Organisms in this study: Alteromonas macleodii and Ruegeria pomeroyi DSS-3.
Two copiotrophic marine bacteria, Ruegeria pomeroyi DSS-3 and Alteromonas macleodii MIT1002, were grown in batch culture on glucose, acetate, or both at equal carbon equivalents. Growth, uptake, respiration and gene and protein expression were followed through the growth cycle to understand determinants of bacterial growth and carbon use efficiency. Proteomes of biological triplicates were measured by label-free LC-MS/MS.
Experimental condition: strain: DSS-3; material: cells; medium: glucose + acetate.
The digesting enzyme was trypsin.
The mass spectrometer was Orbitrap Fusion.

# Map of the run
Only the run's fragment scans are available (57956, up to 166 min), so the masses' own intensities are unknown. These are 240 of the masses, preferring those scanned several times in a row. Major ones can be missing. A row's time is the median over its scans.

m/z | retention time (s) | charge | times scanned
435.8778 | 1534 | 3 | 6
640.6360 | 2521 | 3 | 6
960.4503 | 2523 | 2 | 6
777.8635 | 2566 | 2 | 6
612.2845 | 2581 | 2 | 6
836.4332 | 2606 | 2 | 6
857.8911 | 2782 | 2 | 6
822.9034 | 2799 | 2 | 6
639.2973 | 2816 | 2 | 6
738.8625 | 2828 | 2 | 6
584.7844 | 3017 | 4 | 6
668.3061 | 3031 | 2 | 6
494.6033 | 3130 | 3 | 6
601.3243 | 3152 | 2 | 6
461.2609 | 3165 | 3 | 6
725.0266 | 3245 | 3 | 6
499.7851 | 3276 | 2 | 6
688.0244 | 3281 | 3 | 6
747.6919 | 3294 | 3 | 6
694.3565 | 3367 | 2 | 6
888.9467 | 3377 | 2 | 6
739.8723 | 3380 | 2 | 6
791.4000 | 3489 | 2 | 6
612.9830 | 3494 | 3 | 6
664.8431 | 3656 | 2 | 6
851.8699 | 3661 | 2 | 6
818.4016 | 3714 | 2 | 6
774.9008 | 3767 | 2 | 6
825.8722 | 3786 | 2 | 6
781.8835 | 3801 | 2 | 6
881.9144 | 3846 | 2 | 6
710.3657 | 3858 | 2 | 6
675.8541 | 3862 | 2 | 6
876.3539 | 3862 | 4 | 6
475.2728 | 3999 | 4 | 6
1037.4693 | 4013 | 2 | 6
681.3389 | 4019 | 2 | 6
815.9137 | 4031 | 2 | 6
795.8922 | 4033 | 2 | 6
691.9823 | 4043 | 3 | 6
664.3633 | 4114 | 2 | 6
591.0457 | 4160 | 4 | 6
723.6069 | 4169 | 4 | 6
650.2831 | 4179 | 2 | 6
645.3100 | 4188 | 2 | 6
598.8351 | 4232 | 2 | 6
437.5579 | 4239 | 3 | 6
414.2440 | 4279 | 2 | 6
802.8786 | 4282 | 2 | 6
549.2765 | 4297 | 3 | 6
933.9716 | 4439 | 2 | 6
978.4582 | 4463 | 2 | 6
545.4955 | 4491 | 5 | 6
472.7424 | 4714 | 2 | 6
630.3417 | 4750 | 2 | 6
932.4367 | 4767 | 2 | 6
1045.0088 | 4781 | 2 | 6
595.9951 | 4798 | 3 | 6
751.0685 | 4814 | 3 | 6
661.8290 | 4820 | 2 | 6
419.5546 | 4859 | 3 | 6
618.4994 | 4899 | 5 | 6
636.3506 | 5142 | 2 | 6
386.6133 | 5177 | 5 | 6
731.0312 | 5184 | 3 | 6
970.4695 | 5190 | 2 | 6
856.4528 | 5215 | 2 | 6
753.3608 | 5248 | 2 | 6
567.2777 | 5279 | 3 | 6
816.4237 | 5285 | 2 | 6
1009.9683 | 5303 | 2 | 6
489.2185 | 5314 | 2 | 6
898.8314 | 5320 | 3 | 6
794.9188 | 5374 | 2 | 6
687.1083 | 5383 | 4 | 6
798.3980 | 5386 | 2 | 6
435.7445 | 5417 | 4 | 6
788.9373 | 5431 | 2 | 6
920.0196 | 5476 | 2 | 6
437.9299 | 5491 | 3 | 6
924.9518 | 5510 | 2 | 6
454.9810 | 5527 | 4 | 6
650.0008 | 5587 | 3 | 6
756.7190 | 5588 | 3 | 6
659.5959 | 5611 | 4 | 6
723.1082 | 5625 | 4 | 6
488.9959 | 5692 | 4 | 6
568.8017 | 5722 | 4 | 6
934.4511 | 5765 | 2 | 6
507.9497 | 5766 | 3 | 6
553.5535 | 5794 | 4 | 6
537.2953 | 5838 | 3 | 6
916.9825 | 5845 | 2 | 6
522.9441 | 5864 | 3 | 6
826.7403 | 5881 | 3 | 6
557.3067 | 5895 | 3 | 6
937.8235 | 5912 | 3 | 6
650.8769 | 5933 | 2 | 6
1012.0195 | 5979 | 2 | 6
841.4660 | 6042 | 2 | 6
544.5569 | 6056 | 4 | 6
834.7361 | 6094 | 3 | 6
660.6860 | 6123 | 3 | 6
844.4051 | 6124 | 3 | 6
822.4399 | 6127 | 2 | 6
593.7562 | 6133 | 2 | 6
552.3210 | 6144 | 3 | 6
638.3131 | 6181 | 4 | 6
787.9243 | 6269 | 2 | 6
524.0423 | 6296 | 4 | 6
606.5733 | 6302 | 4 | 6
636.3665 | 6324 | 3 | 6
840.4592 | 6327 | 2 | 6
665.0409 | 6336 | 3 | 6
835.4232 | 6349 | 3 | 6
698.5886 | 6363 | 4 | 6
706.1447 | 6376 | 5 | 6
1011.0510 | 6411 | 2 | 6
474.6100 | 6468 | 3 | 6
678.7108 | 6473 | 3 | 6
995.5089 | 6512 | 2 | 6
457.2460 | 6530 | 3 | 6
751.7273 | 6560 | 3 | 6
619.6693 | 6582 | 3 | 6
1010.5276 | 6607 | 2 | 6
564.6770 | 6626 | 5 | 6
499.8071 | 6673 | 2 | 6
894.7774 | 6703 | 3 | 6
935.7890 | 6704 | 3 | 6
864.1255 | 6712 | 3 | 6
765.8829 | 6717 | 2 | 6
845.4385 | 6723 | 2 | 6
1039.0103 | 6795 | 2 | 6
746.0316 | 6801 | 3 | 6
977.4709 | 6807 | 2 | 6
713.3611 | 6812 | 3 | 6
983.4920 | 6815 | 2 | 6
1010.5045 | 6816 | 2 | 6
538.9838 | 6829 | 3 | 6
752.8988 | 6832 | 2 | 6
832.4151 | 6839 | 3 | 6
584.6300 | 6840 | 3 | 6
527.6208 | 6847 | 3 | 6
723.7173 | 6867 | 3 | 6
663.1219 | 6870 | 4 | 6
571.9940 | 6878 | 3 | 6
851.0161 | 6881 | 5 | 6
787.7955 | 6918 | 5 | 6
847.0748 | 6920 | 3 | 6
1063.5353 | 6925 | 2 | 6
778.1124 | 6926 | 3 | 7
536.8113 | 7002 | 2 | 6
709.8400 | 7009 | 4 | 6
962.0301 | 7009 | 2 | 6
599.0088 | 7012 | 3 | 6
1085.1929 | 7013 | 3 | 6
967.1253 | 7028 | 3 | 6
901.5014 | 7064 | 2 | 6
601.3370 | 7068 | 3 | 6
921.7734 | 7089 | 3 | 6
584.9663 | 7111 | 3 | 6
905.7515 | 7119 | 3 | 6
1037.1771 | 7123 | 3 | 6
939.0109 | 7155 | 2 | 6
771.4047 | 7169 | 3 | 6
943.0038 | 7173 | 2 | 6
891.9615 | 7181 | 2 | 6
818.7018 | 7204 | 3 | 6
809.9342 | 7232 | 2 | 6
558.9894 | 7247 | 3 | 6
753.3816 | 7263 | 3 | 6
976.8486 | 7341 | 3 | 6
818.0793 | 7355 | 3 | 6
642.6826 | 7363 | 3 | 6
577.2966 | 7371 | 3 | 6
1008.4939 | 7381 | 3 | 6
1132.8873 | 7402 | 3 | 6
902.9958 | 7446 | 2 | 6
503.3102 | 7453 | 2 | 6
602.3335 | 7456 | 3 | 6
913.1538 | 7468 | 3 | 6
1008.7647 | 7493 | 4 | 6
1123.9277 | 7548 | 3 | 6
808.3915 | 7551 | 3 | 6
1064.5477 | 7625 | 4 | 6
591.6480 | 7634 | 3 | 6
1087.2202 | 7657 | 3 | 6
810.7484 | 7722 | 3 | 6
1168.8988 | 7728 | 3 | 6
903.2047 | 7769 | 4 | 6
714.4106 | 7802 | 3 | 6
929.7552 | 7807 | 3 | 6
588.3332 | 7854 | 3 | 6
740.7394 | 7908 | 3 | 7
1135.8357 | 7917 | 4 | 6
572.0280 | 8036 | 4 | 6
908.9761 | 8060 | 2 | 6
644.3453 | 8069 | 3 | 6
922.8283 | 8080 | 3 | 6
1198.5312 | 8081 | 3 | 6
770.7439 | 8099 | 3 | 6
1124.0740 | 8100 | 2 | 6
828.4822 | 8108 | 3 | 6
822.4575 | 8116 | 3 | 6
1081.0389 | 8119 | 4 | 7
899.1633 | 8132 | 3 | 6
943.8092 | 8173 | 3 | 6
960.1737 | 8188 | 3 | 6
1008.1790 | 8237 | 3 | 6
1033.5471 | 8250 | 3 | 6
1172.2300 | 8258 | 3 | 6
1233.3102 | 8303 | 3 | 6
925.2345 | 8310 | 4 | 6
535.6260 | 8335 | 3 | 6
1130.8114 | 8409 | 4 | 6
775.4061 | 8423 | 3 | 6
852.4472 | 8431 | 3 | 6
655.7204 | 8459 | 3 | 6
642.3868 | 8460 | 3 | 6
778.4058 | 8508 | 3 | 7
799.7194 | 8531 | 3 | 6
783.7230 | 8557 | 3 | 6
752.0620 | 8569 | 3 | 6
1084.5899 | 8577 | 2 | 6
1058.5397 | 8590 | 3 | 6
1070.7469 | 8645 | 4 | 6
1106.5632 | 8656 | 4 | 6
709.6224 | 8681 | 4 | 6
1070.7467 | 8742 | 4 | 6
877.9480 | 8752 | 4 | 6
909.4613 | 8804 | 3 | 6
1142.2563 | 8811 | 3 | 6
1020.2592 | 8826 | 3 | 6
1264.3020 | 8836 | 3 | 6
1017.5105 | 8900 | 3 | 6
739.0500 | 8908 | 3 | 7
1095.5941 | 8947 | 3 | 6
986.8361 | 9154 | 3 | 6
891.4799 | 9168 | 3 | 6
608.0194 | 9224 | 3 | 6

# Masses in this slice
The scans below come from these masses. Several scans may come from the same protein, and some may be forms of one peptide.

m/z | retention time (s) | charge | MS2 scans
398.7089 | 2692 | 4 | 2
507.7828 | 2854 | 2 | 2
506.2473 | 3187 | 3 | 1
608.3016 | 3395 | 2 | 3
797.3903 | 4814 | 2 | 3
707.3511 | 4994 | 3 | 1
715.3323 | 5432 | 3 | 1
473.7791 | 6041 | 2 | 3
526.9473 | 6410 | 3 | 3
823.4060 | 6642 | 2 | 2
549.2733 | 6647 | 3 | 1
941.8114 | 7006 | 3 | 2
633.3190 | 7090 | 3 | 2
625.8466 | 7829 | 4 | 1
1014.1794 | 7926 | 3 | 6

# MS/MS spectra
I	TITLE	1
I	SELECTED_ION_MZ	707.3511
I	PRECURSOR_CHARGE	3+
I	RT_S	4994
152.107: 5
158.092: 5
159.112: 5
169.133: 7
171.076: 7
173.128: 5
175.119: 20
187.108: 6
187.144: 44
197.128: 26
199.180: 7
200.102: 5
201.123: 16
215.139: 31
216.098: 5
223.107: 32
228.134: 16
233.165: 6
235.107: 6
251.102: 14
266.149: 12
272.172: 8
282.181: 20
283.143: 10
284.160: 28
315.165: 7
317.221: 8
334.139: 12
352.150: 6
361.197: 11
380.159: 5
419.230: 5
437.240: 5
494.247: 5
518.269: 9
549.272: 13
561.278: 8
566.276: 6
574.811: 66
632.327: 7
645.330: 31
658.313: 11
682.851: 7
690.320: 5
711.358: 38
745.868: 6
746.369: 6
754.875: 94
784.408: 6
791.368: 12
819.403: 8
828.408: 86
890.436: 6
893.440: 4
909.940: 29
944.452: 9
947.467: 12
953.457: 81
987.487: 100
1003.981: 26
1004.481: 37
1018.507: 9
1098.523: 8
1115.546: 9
Best candidate: ITSYFSGTDLAYRPGTASGR
Estimated confidence: 99%
From: ABC transporter, periplasmic substrate-binding protein (SPO2066, Q5LRQ9)
Peak assignments:
y1-NH3 158.092
y1 175.119
a2 187.144
b2-H2O 197.128
b2 215.139
internal-ASG 216.098
internal-SY-CO 223.107
internal-FS 235.107
internal-SY 251.102
b3-H2O 284.160
internal-TSY-H2O 334.139
internal-TSY 352.150
y10 2+ 518.269
y11 2+ 574.811
y12 2+ 632.327
y7 645.330
y13 2+ 682.851
y14 2+ 711.358
y15-H2O 2+ 745.868
y15-NH3 2+ 746.369
y15 2+ 754.875
y8-NH3 784.408
y16-H2O 2+ 819.403
y16 2+ 828.408
y17 2+ 909.940
y18-H2O 2+ 944.452
y9-NH3 947.467
y18 2+ 953.457
y19 2+ 1003.981
y19 2+ isotope 1004.481
y10-NH3 1018.507
Probable co-eluting peptide: LSVQPVTEAEWR (2+), giving b2 201.123, y2 361.197, y4 561.278, y5 690.320, y6 791.368, y7 890.436, y8 987.487, y9 1115.546

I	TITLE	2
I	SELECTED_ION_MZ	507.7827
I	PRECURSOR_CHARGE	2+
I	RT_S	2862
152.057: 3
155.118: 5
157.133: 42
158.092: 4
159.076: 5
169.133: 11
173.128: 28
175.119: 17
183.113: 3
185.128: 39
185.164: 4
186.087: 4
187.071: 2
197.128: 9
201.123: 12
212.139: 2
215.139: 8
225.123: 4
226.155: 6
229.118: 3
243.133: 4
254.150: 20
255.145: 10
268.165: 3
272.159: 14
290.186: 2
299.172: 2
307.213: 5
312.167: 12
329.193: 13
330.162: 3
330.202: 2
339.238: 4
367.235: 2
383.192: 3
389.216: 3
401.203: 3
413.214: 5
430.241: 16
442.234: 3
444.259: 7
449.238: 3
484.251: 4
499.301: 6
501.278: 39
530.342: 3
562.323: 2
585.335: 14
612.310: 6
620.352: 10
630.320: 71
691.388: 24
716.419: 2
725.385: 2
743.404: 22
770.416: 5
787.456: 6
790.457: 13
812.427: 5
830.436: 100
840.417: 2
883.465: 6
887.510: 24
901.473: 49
Best candidate: IASIEATGPR
Estimated confidence: 99%
From: ABC transporter, periplasmic substrate-binding protein (SPO2066, Q5LRQ9)
Peak assignments:
a2 157.133
y1-NH3 158.092
internal-AS 159.076
internal-SI-CO 173.128
y1 175.119
internal-SI-H2O 183.113
b2 185.128
internal-SI 201.123
internal-IE-CO 215.139
internal-IE-H2O 225.123
internal-IE 243.133
b3-H2O 254.150
y2-NH3 255.145
b3 272.159
y3-NH3 312.167
y3 329.193
b4-H2O 367.235
internal-ASIE 401.203
y4-NH3 413.214
y4 430.241
y9-H2O 2+ 442.234
y5-NH3 484.251
y5 501.278
y6-H2O 612.310
y6 630.320
b8-H2O 725.385
y8-H2O 812.427
y8 830.436
y9-H2O 883.465
y9 901.473
Probable co-eluting peptide: KPVAGFIAGR (2+), giving b2 226.155, y6 620.352, y7 691.388, y8 790.457, y9 887.510

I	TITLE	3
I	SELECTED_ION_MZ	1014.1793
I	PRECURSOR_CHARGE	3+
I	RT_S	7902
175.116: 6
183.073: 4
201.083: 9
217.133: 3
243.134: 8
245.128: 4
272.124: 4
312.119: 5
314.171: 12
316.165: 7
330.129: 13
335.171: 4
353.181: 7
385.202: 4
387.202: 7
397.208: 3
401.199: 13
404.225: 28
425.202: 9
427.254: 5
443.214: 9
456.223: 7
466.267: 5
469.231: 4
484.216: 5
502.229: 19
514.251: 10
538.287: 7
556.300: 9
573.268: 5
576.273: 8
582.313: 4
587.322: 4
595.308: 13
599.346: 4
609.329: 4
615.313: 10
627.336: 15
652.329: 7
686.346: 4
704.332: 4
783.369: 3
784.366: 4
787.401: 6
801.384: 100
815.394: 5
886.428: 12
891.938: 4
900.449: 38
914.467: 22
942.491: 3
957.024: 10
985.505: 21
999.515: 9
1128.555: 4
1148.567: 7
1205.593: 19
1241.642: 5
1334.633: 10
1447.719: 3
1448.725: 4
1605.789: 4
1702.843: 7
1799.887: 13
Best candidate: EAELLAPFAADLPPGTLEGYALPQGDGTAR
Estimated confidence: 99%
From: ABC transporter, periplasmic substrate-binding protein (SPO2066, Q5LRQ9)
Peak assignments:
internal-PF-CO 217.133
internal-EL 243.134
internal-PF 245.128
b3-H2O 312.119
internal-AEL 314.171
internal-APF 316.165
b3 330.129
internal-PPGT 353.181
y4-NH3 387.202
internal-ADLP 397.208
y8 2+ 401.199
y4 404.225
b4-H2O 425.202
internal-AELL 427.254
b4 443.214
internal-PPGTL 466.267
y5-NH3 502.229
b5-H2O 538.287
b5 556.300
y6 576.273
internal-PPGTLE 595.308
b6-H2O 609.329
internal-PFAADL 615.313
b6 627.336
y7 704.332
y8-H2O 783.369
y8 801.384
y18-NH3 2+ 891.938
y18 2+ 900.449
y9 914.467
b9 942.491
y10 985.505
b11 1128.555
y11 1148.567
y12 1205.593
b12 1241.642
y13 1334.633
y14 1447.719
y14 isotope 1448.725
y16 1605.789
y17 1702.843
y18 1799.887

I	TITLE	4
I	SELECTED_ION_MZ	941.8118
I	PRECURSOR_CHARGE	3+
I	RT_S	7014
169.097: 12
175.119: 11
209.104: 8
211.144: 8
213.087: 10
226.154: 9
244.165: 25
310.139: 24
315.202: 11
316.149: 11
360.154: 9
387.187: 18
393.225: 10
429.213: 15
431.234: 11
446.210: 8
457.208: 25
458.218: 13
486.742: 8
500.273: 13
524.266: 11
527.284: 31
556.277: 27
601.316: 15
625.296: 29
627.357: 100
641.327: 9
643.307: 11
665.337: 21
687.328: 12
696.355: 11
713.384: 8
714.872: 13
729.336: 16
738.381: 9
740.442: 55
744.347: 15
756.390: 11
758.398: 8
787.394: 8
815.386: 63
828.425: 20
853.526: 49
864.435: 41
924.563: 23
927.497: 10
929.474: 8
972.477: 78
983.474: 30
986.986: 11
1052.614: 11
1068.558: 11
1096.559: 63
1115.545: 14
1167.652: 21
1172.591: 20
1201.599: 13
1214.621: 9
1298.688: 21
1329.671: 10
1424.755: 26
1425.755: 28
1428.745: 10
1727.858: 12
Best candidate: HAIAMYGAPALPPDFVSLPYANPDAPK
Estimated confidence: 99%
From: ABC transporter, periplasmic substrate-binding protein (SPO2066, Q5LRQ9)
Peak assignments:
b2 209.104
y2-H2O 226.154
y2 244.165
internal-PPD 310.139
y3 315.202
internal-PDF 360.154
b4 393.225
y8-H2O 2+ 429.213
internal-PPDF 457.208
y9 2+ 486.742
b5 524.266
y5 527.284
internal-PPDFV 556.277
y6 641.327
internal-PPDFVS 643.307
b6 687.328
b7 744.347
a8 787.394
b8 815.386
y16 2+ 864.435
y9 972.477
b10 983.474
a11 1068.558
b11 1096.559
y11 1172.591
y16 1727.858

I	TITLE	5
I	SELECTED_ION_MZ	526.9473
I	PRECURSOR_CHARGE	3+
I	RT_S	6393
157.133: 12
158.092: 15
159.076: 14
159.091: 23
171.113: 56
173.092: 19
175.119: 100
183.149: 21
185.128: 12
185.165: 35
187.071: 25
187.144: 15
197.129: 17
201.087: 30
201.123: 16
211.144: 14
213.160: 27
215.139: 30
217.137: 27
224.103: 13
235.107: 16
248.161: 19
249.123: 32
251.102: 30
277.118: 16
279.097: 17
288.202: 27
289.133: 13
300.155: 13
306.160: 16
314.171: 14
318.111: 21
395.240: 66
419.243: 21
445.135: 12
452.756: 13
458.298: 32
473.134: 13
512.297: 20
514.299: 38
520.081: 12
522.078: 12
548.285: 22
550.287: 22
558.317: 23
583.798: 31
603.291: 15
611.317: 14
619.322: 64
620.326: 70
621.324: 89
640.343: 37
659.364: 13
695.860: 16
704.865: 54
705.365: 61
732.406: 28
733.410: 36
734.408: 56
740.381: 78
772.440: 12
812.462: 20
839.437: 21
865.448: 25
Best candidate: VAELDFDLTPFRR
Estimated confidence: 99%
From: ABC transporter, periplasmic substrate-binding protein (SPO2066, Q5LRQ9)
Peak assignments:
y1-NH3 158.092
b2 171.113
y1 175.119
b3 300.155
internal-AEL 314.171
y6 2+ 395.240
y7 2+ 452.756
y4-NH3 558.317
y9 2+ 583.798
y10 2+ 640.343
y5-NH3 659.364
y11-H2O 2+ 695.860
y11 2+ 704.865
y11 2+ isotope 705.365
y12 2+ 740.381
y6-NH3 772.440

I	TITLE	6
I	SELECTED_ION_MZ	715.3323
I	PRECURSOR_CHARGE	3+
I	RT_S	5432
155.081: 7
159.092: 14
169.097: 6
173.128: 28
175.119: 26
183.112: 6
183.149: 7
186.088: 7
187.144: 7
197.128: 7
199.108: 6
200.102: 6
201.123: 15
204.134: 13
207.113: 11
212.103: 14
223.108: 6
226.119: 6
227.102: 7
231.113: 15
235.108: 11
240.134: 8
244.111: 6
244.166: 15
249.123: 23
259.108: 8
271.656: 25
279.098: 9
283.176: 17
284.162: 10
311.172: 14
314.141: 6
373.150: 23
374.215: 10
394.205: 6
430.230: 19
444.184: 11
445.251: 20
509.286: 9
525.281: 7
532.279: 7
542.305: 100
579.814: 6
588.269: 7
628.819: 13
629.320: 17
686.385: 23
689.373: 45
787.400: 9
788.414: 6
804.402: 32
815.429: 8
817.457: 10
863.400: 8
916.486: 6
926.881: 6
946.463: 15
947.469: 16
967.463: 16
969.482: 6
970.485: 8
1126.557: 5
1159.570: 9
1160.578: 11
Best candidate: EFNAQKWDSAYDFPAAQR
Estimated confidence: 90%
From: ABC transporter, periplasmic substrate-binding protein (SPO2066, Q5LRQ9)
Peak assignments:
Imm-W 159.092
internal-PA 169.097
y1 175.119
internal-NA 186.088
internal-AQ 200.102
internal-AY-CO 207.113
internal-AY 235.108
internal-PAA 240.134
a2 249.123
b2-H2O 259.108
y5 2+ 271.656
internal-YD 279.098
b3-H2O 373.150
y3 374.215
b4-H2O 444.184
y4 445.251
y5-NH3 525.281
y5 542.305
y6 689.373
y7 804.402
y8 967.463

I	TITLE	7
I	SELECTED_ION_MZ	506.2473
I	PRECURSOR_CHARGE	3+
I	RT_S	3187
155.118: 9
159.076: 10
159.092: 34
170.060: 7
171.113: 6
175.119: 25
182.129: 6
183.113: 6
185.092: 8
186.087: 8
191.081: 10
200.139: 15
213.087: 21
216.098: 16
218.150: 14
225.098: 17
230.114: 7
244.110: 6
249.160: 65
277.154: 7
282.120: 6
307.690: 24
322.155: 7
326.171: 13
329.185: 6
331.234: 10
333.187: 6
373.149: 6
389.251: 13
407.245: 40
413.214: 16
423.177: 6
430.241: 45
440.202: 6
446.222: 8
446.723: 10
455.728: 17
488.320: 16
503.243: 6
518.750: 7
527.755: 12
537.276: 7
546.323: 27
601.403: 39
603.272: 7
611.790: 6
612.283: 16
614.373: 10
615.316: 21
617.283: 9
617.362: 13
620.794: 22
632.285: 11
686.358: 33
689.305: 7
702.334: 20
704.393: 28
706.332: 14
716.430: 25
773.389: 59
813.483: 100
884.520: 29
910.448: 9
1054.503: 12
Best candidate: LYWGSHSAGQPGTR
Estimated confidence: 99%
From: ABC transporter, periplasmic substrate-binding protein (SPO2066, Q5LRQ9)
Peak assignments:
internal-SA 159.076
Imm-W 159.092
y1 175.119
internal-GQ 186.087
internal-SAG 216.098
internal-SH 225.098
internal-WG 244.110
a2 249.160
b2 277.154
internal-GSH 282.120
y3 333.187
y4-NH3 413.214
y4 430.241
y9-H2O 2+ 446.723
y9 2+ 455.728
y11-H2O 2+ 518.750
y11 2+ 527.755
y12-H2O 2+ 611.790
b12-H2O 2+ 612.283
y6 615.316
y12 2+ 620.794
y7 686.358
y8 773.389
y9 910.448
y11 1054.503
Probable co-eluting peptide: KAPDLVLTR (2+), giving b2 200.139, y3 389.251, y4 488.320, y5 601.403, y6 716.430, y7 813.483, y8 884.520

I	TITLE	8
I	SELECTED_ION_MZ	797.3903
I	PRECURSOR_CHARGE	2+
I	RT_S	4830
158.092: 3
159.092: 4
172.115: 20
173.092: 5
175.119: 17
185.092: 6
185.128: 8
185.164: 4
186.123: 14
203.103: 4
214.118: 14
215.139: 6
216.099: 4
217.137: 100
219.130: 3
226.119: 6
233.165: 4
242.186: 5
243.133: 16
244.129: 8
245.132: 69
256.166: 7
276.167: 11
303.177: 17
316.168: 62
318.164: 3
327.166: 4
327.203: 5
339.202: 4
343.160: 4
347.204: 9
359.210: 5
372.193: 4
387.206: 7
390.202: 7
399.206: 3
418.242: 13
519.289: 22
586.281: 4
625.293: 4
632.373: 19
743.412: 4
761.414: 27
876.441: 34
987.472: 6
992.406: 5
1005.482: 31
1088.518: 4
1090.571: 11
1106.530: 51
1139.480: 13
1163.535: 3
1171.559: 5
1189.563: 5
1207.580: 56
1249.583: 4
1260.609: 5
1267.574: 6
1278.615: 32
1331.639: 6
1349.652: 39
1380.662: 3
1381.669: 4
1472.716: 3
Best candidate: MLAATTEDELTAATR
Estimated confidence: 99%
From: ABC transporter, periplasmic substrate-binding protein (SPO2066, Q5LRQ9)
Peak assignments:
y1-NH3 158.092
internal-AT 173.092
y1 175.119
internal-TT-H2O 185.092
internal-LA 185.128
internal-TT 203.103
internal-LT 215.139
a2 217.137
internal-AAT-H2O 226.119
internal-EL 243.133
internal-AAT 244.129
b2 245.132
internal-LAA 256.166
y2 276.167
b3 316.168
y3 347.204
a4 359.210
b4 387.206
y4 418.242
y5 519.289
y6 632.373
y7 761.414
y8 876.441
y9-H2O 987.472
y9 1005.482
y10-H2O 1088.518
y10 1106.530
y11-H2O 1189.563
y11 1207.580
y12-H2O 1260.609
y12 1278.615
y13-H2O 1331.639
y13 1349.652

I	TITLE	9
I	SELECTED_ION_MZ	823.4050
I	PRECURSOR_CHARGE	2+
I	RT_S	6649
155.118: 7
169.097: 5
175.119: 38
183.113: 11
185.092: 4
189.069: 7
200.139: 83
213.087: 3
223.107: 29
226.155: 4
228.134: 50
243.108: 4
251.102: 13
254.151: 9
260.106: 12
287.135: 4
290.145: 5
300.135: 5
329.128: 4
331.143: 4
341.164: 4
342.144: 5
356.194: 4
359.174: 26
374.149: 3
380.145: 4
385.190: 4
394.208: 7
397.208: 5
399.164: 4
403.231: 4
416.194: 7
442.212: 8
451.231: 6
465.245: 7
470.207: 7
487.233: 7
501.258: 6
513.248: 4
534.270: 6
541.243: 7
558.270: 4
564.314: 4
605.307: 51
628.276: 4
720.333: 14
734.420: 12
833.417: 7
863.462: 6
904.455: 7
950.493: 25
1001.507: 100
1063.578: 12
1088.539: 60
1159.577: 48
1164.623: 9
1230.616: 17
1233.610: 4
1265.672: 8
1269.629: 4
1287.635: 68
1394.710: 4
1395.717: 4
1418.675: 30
Best candidate: NLMGAASPAIDAMIDR
Estimated confidence: 99%
From: ABC transporter, periplasmic substrate-binding protein (SPO2066, Q5LRQ9)
Peak assignments:
internal-PA 169.097
y1 175.119
internal-SP 185.092
internal-MG 189.069
a2 200.139
b2 228.134
internal-MGA 260.106
internal-GAAS 287.135
y2 290.145
internal-MGAA 331.143
b3-H2O 341.164
b3-NH3 342.144
b3 359.174
internal-PAID 397.208
y3 403.231
b4 416.194
b5-NH3 470.207
b5 487.233
y9 2+ 501.258
y4 534.270
b6-NH3 541.243
b6 558.270
y5 605.307
b7-NH3 628.276
y6 720.333
y7 833.417
y8 904.455
y9 1001.507
y10 1088.539
y11 1159.577
y12 1230.616
y13-H2O 1269.629
y13 1287.635
y14 1418.675

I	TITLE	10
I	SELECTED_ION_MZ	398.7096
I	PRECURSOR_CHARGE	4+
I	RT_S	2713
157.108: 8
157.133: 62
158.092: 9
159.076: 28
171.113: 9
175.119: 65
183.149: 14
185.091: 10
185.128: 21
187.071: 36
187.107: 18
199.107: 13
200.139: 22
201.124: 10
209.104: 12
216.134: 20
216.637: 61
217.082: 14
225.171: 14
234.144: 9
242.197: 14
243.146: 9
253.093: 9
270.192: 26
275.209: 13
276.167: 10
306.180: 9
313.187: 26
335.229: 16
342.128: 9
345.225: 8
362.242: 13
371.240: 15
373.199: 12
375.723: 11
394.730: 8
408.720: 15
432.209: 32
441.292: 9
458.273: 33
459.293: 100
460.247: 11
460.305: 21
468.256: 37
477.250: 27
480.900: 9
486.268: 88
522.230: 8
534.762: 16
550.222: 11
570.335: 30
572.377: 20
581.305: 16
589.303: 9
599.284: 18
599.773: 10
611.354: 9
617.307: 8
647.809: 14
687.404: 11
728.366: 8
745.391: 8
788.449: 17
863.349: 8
Best candidate: AILPEDHAPTDTRR
Estimated confidence: 99%
From: FAD dependent oxidoreductase domain-containing protein (SPOA0385, Q5LKJ6)
Peak assignments:
y1-H2O 157.108
a2 157.133
y1-NH3 158.092
y1 175.119
b2 185.128
y3 2+ 216.637
internal-PED 342.128
y6 2+ 373.199
y7 2+ 408.720
y11 3+ 432.209
y8 2+ 477.250
y9 2+ 534.762
internal-PEDHA 550.222
y10 2+ 599.284
y11 2+ 647.809
y6-NH3 728.366
y6 745.391
Probable co-eluting peptide: RLESMGETDIPSKK (4+), giving b2 270.192, y2 275.209, y3 362.242, y4 459.293, b4 486.268, y5 572.377, b5 617.307, y6 687.404, y7 788.449

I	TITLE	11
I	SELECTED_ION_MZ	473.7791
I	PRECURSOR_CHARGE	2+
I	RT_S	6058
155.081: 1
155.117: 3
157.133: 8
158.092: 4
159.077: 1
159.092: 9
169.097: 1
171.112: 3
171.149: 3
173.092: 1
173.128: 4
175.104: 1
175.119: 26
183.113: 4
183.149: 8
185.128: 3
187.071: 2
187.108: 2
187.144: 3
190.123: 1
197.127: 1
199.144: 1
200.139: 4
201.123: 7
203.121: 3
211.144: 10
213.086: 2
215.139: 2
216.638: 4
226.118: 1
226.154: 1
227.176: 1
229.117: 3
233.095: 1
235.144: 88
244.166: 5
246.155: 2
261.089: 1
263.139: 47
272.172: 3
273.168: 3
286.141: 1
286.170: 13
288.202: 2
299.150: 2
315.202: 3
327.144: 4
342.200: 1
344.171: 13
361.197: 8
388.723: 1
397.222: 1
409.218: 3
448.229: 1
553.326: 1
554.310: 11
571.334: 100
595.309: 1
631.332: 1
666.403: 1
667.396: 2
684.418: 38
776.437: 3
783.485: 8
Best candidate: YVIPIWR
Estimated confidence: 99%
From: ABC transporter, periplasmic substrate-binding protein (SPO2066, Q5LRQ9)
Peak assignments:
y1-NH3 158.092
Imm-W 159.092
y1 175.119
internal-IP-CO 183.149
internal-IP 211.144
a2 235.144
b2 263.139
y4 2+ 286.170
y2-NH3 344.171
y2 361.197
internal-PIW 397.222
y4-H2O 553.326
y4-NH3 554.310
y4 571.334
y5-NH3 667.396
y5 684.418
y6 783.485

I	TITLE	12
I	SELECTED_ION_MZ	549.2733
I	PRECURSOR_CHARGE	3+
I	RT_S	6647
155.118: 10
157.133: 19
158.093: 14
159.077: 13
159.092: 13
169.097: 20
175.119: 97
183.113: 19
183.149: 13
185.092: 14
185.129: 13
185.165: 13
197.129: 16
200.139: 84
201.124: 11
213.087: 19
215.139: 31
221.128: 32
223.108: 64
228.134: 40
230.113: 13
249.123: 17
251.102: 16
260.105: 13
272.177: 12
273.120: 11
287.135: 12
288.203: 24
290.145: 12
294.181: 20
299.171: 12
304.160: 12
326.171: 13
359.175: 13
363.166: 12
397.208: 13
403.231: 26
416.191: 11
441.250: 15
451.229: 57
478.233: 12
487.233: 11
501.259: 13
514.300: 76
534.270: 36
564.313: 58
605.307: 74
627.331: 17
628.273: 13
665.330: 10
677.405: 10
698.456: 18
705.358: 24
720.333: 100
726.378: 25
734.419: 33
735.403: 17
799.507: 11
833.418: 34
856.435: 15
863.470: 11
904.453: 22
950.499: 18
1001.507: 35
The same neutral mass as scan 9, at another charge and at about the same time. Shared peaks include scan 9's y3, y4, y5, y6, y7, y8, y9 and y9 2+.
Best candidate: NLMGAASPAIDAMIDR
Estimated confidence: 99%
From: ABC transporter, periplasmic substrate-binding protein (SPO2066, Q5LRQ9)
Peak assignments:
internal-AI-CO 157.133
y1-NH3 158.093
internal-AS 159.077
internal-PA 169.097
y1 175.119
internal-SP 185.092
internal-AI 185.129
a2 200.139
b2 228.134
internal-AAS 230.113
internal-MGA 260.105
y2-NH3 273.120
internal-GAAS 287.135
y2 290.145
b3 359.175
internal-PAID 397.208
y3 403.231
b4 416.191
b5 487.233
y9 2+ 501.259
y4 534.270
y5 605.307
b7-NH3 628.273
y6 720.333
y7 833.418
y8 904.453
y9 1001.507

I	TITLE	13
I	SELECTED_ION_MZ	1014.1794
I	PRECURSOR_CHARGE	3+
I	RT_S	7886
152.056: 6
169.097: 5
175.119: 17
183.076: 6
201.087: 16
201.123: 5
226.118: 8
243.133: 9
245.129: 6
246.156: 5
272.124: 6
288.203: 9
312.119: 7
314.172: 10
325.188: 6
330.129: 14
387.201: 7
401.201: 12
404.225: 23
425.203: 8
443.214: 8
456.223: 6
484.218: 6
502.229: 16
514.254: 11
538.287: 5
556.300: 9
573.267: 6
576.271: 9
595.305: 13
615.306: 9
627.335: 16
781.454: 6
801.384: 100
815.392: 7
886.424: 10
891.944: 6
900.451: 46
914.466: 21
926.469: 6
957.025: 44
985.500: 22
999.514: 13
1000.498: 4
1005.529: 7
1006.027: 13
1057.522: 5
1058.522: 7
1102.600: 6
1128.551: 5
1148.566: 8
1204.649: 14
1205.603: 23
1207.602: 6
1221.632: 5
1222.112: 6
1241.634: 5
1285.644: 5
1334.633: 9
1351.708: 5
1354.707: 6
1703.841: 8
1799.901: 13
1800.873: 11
Same precursor as scan 3 and at about the same time. The peaks in common include scan 3's y8 2+, y9, y10, y11, y12, y13, y18 and y18 2+.
Best candidate: EAELLAPFAADLPPGTLEGYALPQGDGTAR
Estimated confidence: 99%
From: ABC transporter, periplasmic substrate-binding protein (SPO2066, Q5LRQ9)
Peak assignments:
internal-AP 169.097
y1 175.119
b2-H2O 183.076
b2 201.087
internal-PQ 226.118
internal-EL 243.133
internal-PF 245.129
y2 246.156
b3-H2O 312.119
internal-AEL 314.172
b3 330.129
y4-NH3 387.201
y8 2+ 401.201
y4 404.225
b4-H2O 425.203
b4 443.214
y5-NH3 502.229
b5-H2O 538.287
b5 556.300
y6 576.271
internal-PPGTLE 595.305
b6 627.335
y8 801.384
y18-NH3 2+ 891.944
y18 2+ 900.451
y9 914.466
y10 985.500
b11 1128.551
y11 1148.566
y12 1205.603
y24 2+ 1207.602
b12 1241.634
y13 1334.633
y18 1799.901

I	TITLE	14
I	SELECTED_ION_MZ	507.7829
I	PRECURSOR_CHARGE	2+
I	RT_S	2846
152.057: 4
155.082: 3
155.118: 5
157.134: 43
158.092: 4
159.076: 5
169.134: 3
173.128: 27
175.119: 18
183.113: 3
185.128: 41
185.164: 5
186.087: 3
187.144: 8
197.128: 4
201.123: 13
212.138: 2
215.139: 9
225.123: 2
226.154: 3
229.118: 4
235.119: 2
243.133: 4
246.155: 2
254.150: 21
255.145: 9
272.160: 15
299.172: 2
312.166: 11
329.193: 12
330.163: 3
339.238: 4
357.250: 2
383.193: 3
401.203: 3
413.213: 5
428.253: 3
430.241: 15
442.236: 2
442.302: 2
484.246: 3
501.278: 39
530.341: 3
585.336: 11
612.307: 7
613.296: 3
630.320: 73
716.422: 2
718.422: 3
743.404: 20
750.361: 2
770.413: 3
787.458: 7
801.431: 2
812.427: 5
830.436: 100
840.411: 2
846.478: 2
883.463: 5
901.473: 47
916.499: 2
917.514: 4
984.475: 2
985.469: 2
Same precursor as scan 2 and at about the same time. The peaks in common include that scan's b3, y1, y3, y4, y5, y6, y8 and y9.
Best candidate: IASIEATGPR
Estimated confidence: 99%
From: ABC transporter, periplasmic substrate-binding protein (SPO2066, Q5LRQ9)
Peak assignments:
internal-GP 155.082
a2 157.134
y1-NH3 158.092
internal-AS 159.076
internal-SI-CO 173.128
y1 175.119
internal-SI-H2O 183.113
b2 185.128
internal-SI 201.123
internal-IE-CO 215.139
internal-IE-H2O 225.123
internal-IE 243.133
b3-H2O 254.150
y2-NH3 255.145
b3 272.160
y3-NH3 312.166
y3 329.193
internal-ASIE 401.203
y4-NH3 413.213
y4 430.241
y9-H2O 2+ 442.236
y5-NH3 484.246
y5 501.278
y6-H2O 612.307
y6-NH3 613.296
y6 630.320
y8-H2O 812.427
y8 830.436
y9-H2O 883.463
y9 901.473

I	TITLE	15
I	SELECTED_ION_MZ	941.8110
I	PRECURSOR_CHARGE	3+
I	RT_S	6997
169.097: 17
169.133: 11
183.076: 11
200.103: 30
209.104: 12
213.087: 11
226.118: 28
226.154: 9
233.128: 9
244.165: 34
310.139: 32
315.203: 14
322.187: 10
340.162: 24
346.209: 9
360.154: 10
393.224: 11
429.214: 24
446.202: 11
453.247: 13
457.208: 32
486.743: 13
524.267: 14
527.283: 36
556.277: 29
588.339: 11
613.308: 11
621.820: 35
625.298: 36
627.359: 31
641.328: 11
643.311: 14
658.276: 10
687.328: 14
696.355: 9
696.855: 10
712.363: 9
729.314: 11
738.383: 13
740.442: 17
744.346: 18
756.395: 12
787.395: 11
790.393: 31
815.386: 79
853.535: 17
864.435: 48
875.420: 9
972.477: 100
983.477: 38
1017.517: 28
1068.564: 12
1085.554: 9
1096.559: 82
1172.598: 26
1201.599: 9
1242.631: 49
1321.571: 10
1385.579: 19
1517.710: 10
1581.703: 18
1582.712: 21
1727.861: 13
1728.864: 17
Same precursor as scan 4 and at about the same time. Recurring here: that scan's y3, y5, y6, y9, y9 2+, y11, y16 and y16 2+.
Best candidate: HAIAMYGAPALPPDFVSLPYANPDAPK
Estimated confidence: 99%
From: ABC transporter, periplasmic substrate-binding protein (SPO2066, Q5LRQ9)
Peak assignments:
internal-AP 169.097
b2 209.104
internal-PD 213.087
internal-GAP 226.118
y2-H2O 226.154
y2 244.165
internal-PPD 310.139
y3 315.203
b3 322.187
internal-PDF 360.154
b4 393.224
y8-H2O 2+ 429.214
internal-PYAN 446.202
internal-PPDF 457.208
y9 2+ 486.743
b5 524.267
y5 527.283
internal-PPDFV 556.277
y6 641.328
internal-PPDFVS 643.311
b6 687.328
y7 712.363
b7 744.346
a8 787.395
b8 815.386
y16 2+ 864.435
y8 875.420
y9 972.477
b10 983.477
a11 1068.564
y10 1085.554
b11 1096.559
y11 1172.598
y16 1727.861
y16 isotope 1728.864
Probable co-eluting peptide: AQFTM(ox)LFDHYDPVPQNISDEIQAK (3+), giving b2 200.103, y3 346.209, y5 588.339, y7 790.393, y9 1017.517, y11 1242.631, b11 1385.579, b13 1581.703

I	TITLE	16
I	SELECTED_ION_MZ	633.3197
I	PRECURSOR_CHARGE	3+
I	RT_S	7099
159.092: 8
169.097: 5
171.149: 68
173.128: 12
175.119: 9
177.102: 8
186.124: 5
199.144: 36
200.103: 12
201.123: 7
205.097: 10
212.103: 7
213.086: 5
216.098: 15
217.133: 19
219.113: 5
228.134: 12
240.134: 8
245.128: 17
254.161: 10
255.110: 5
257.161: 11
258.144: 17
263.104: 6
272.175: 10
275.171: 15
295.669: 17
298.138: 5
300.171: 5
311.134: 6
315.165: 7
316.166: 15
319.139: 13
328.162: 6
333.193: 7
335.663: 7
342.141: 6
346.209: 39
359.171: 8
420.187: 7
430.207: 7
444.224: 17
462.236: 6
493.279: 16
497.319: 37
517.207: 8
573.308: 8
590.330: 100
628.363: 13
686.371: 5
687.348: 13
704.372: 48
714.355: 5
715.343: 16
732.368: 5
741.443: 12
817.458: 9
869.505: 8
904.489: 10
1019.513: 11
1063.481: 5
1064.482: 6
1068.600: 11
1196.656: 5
Best candidate: VVFGNTGGFDSLNPFAQK
Estimated confidence: 99%
From: ABC transporter, periplasmic substrate-binding protein (SPO2066, Q5LRQ9)
Peak assignments:
a2 171.149
internal-SL-CO 173.128
internal-FG-CO 177.102
b2 199.144
internal-AQ 200.103
internal-SL 201.123
internal-FG 205.097
internal-NP 212.103
internal-NT 216.098
internal-PF-CO 217.133
internal-FA 219.113
internal-LN 228.134
internal-PF 245.128
y2-H2O 257.161
y2-NH3 258.144
internal-FD 263.104
y2 275.171
y5 2+ 295.669
internal-SLN 315.165
internal-PFA 316.166
internal-FGN 319.139
b3 346.209
internal-NPF 359.171
internal-FGNT 420.187
internal-NPFA 430.207
internal-PFAQ 444.224
y4 493.279
y5-NH3 573.308
y5 590.330
y6-NH3 687.348
y6 704.372
b8-H2O 714.355
b8-NH3 715.343
b8 732.368
y7 817.458
y8 904.489
y9 1019.513
b11-H2O 1063.481
b11-H2O isotope 1064.482

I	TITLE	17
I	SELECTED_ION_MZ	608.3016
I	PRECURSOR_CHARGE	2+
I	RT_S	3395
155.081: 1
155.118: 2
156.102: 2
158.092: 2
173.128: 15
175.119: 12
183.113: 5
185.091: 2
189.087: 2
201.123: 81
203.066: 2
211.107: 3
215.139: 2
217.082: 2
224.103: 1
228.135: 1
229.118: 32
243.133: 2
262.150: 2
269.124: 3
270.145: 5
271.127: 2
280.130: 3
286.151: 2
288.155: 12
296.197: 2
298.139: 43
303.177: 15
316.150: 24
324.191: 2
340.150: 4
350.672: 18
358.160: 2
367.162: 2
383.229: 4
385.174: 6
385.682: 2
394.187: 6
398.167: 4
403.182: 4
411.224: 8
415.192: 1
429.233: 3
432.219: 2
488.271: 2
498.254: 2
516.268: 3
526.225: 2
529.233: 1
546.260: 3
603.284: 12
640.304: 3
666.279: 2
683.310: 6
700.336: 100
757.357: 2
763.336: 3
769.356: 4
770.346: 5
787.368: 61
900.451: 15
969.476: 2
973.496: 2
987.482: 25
Best candidate: DLSLSPGNEQR
Estimated confidence: 99%
From: ABC transporter, periplasmic substrate-binding protein (SPO2066, Q5LRQ9)
Peak assignments:
internal-PG 155.081
y1-NH3 158.092
y1 175.119
internal-SP 185.091
a2 201.123
b2-H2O 211.107
b2 229.118
internal-PGN 269.124
y2-NH3 286.151
a3 288.155
b3-H2O 298.139
y2 303.177
b3 316.150
y6 2+ 350.672
y7 2+ 394.187
internal-PGNE 398.167
b4-H2O 411.224
y3-NH3 415.192
b4 429.233
y3 432.219
a5 488.271
b5-H2O 498.254
b5 516.268
internal-PGNEQ 526.225
y4-NH3 529.233
y4 546.260
y5 603.284
y6-NH3 683.310
y6 700.336
y7-H2O 769.356
y7-NH3 770.346
y7 787.368
y8 900.451
y9-H2O 969.476
y9 987.482

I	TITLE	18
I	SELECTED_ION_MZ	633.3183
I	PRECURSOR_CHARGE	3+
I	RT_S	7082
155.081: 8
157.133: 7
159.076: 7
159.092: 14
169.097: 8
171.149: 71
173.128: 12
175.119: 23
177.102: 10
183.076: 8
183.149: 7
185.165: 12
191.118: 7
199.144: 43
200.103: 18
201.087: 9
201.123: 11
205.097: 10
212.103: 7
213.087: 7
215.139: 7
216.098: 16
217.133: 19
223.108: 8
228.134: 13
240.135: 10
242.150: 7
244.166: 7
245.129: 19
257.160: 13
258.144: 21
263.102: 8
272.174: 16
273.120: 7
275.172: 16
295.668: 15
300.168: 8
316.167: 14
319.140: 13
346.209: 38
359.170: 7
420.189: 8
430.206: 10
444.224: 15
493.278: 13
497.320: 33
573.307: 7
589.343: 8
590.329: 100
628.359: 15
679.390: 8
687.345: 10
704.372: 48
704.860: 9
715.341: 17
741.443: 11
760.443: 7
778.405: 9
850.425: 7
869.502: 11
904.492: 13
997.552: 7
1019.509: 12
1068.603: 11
The same precursor as scan 16 and at about the same time. Shared peaks include scan 16's b3, y2, y4, y5, y5 2+, y6, y8 and y9.
Best candidate: VVFGNTGGFDSLNPFAQK
Estimated confidence: 90%
From: ABC transporter, periplasmic substrate-binding protein (SPO2066, Q5LRQ9)
Peak assignments:
internal-TG 159.076
a2 171.149
internal-SL-CO 173.128
internal-FG-CO 177.102
b2 199.144
internal-AQ 200.103
internal-SL 201.123
internal-FG 205.097
internal-NP 212.103
internal-NT 216.098
internal-PF-CO 217.133
internal-LN 228.134
internal-PF 245.129
y2-H2O 257.160
y2-NH3 258.144
internal-FD 263.102
internal-GNT 273.120
y2 275.172
y5 2+ 295.668
internal-PFA 316.167
internal-FGN 319.140
b3 346.209
internal-NPF 359.170
internal-FGNT 420.189
internal-NPFA 430.206
internal-PFAQ 444.224
y4 493.278
y5-NH3 573.307
y5 590.329
y6-NH3 687.345
y6 704.372
b8-NH3 715.341
y8 904.492
y9 1019.509

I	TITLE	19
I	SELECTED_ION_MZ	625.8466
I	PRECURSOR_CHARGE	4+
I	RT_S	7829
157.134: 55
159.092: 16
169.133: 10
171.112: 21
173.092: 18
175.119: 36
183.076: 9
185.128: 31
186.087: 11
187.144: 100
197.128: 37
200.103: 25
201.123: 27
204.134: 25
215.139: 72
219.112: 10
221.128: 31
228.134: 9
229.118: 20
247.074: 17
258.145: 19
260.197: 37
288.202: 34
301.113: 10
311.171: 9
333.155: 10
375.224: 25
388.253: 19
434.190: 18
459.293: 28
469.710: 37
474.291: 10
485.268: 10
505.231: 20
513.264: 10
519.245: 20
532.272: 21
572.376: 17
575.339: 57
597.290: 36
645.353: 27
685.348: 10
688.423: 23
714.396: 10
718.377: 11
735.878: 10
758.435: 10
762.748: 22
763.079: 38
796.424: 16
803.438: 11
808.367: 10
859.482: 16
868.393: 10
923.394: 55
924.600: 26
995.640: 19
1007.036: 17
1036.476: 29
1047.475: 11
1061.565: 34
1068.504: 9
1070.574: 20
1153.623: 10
Best candidate: ITFADEDRELAMLAGLRPILQK
Estimated confidence: 60%
Competing matches: something else, probability 40%
From: ABC transporter, periplasmic substrate-binding protein (SPO2066, Q5LRQ9), if the peptide is right
Peak assignments:
a2 187.144
b2-H2O 197.128
b2 215.139
y2-NH3 258.145
y3 388.253
y20 3+ 762.748
y20 3+ isotope 763.079
y21 3+ 796.424
y8 924.600
y9 995.640
y19-NH3 2+ 1061.565
Probable co-eluting peptide: VADNITAMSDGNLTVDLK (3+), giving b2 171.112, y2 260.197, y3 375.224, y4 474.291, b5 513.264, y5 575.339, b7 685.348, y6 688.423, y8 859.482

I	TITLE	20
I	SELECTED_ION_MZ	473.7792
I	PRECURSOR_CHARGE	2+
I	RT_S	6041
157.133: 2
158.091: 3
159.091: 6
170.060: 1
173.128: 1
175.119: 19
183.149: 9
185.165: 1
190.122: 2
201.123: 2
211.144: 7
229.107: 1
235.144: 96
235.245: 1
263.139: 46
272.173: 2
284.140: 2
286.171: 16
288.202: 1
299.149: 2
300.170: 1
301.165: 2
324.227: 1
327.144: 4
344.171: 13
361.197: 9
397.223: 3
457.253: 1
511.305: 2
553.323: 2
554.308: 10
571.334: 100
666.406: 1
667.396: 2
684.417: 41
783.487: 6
Same precursor as scan 11 and at about the same time. The peaks in common include scan 11's b2, y1, y2, y4, y4 2+, y5 and y6.
Best candidate: YVIPIWR
Estimated confidence: 99%
From: ABC transporter, periplasmic substrate-binding protein (SPO2066, Q5LRQ9)
Peak assignments:
y1-NH3 158.091
Imm-W 159.091
y1 175.119
internal-IP-CO 183.149
internal-IP 211.144
a2 235.144
b2 263.139
internal-IW-CO 272.173
y4 2+ 286.171
internal-IW 300.170
internal-IPI 324.227
y2-NH3 344.171
y2 361.197
internal-PIW 397.223
y3-NH3 457.253
y4-H2O 553.323
y4-NH3 554.308
y4 571.334
y5-NH3 667.396
y5 684.417
y6 783.487

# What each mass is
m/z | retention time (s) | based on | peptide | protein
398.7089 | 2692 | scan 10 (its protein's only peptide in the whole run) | AILPEDHAPTDTRR | FAD dependent oxidoreductase domain-containing protein (Q5LKJ6) (rests on one peptide)
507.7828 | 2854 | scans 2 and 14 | IASIEATGPR | ABC transporter, periplasmic substrate-binding protein (Q5LRQ9)
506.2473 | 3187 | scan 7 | LYWGSHSAGQPGTR | ABC transporter, periplasmic substrate-binding protein (Q5LRQ9)
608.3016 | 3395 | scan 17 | DLSLSPGNEQR | ABC transporter, periplasmic substrate-binding protein (Q5LRQ9)
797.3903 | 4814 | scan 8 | MLAATTEDELTAATR | ABC transporter, periplasmic substrate-binding protein (Q5LRQ9)
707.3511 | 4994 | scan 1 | ITSYFSGTDLAYRPGTASGR | ABC transporter, periplasmic substrate-binding protein (Q5LRQ9)
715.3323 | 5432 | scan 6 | EFNAQKWDSAYDFPAAQR | ABC transporter, periplasmic substrate-binding protein (Q5LRQ9)
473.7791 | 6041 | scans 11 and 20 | YVIPIWR | ABC transporter, periplasmic substrate-binding protein (Q5LRQ9)
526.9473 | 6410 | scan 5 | VAELDFDLTPFRR | ABC transporter, periplasmic substrate-binding protein (Q5LRQ9)
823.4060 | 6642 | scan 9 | NLMGAASPAIDAMIDR | ABC transporter, periplasmic substrate-binding protein (Q5LRQ9)
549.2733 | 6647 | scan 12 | NLMGAASPAIDAMIDR | ABC transporter, periplasmic substrate-binding protein (Q5LRQ9)
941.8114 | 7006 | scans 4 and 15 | HAIAMYGAPALPPDFVSLPYANPDAPK | ABC transporter, periplasmic substrate-binding protein (Q5LRQ9)
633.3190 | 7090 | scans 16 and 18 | VVFGNTGGFDSLNPFAQK | ABC transporter, periplasmic substrate-binding protein (Q5LRQ9)
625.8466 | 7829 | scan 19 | ITFADEDRELAMLAGLRPILQK (uncertain) | ABC transporter, periplasmic substrate-binding protein (Q5LRQ9), if the peptide is right
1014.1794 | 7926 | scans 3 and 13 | EAELLAPFAADLPPGTLEGYALPQGDGTAR | ABC transporter, periplasmic substrate-binding protein (Q5LRQ9)

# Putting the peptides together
- Scans 1, 2, 3, 4, 5, 6, 7, 8, 9, 11, 12, 13, 14, 15, 16, 17, 18 and 20: 12 peptides of ABC transporter, periplasmic substrate-binding protein (SPO2066, Q5LRQ9). These scans cover residues 31-57, 61-78, 164-173, 282-299, 357-406, 483-551 and 562-568 of its 604 residues. Scan 19 may belong here too.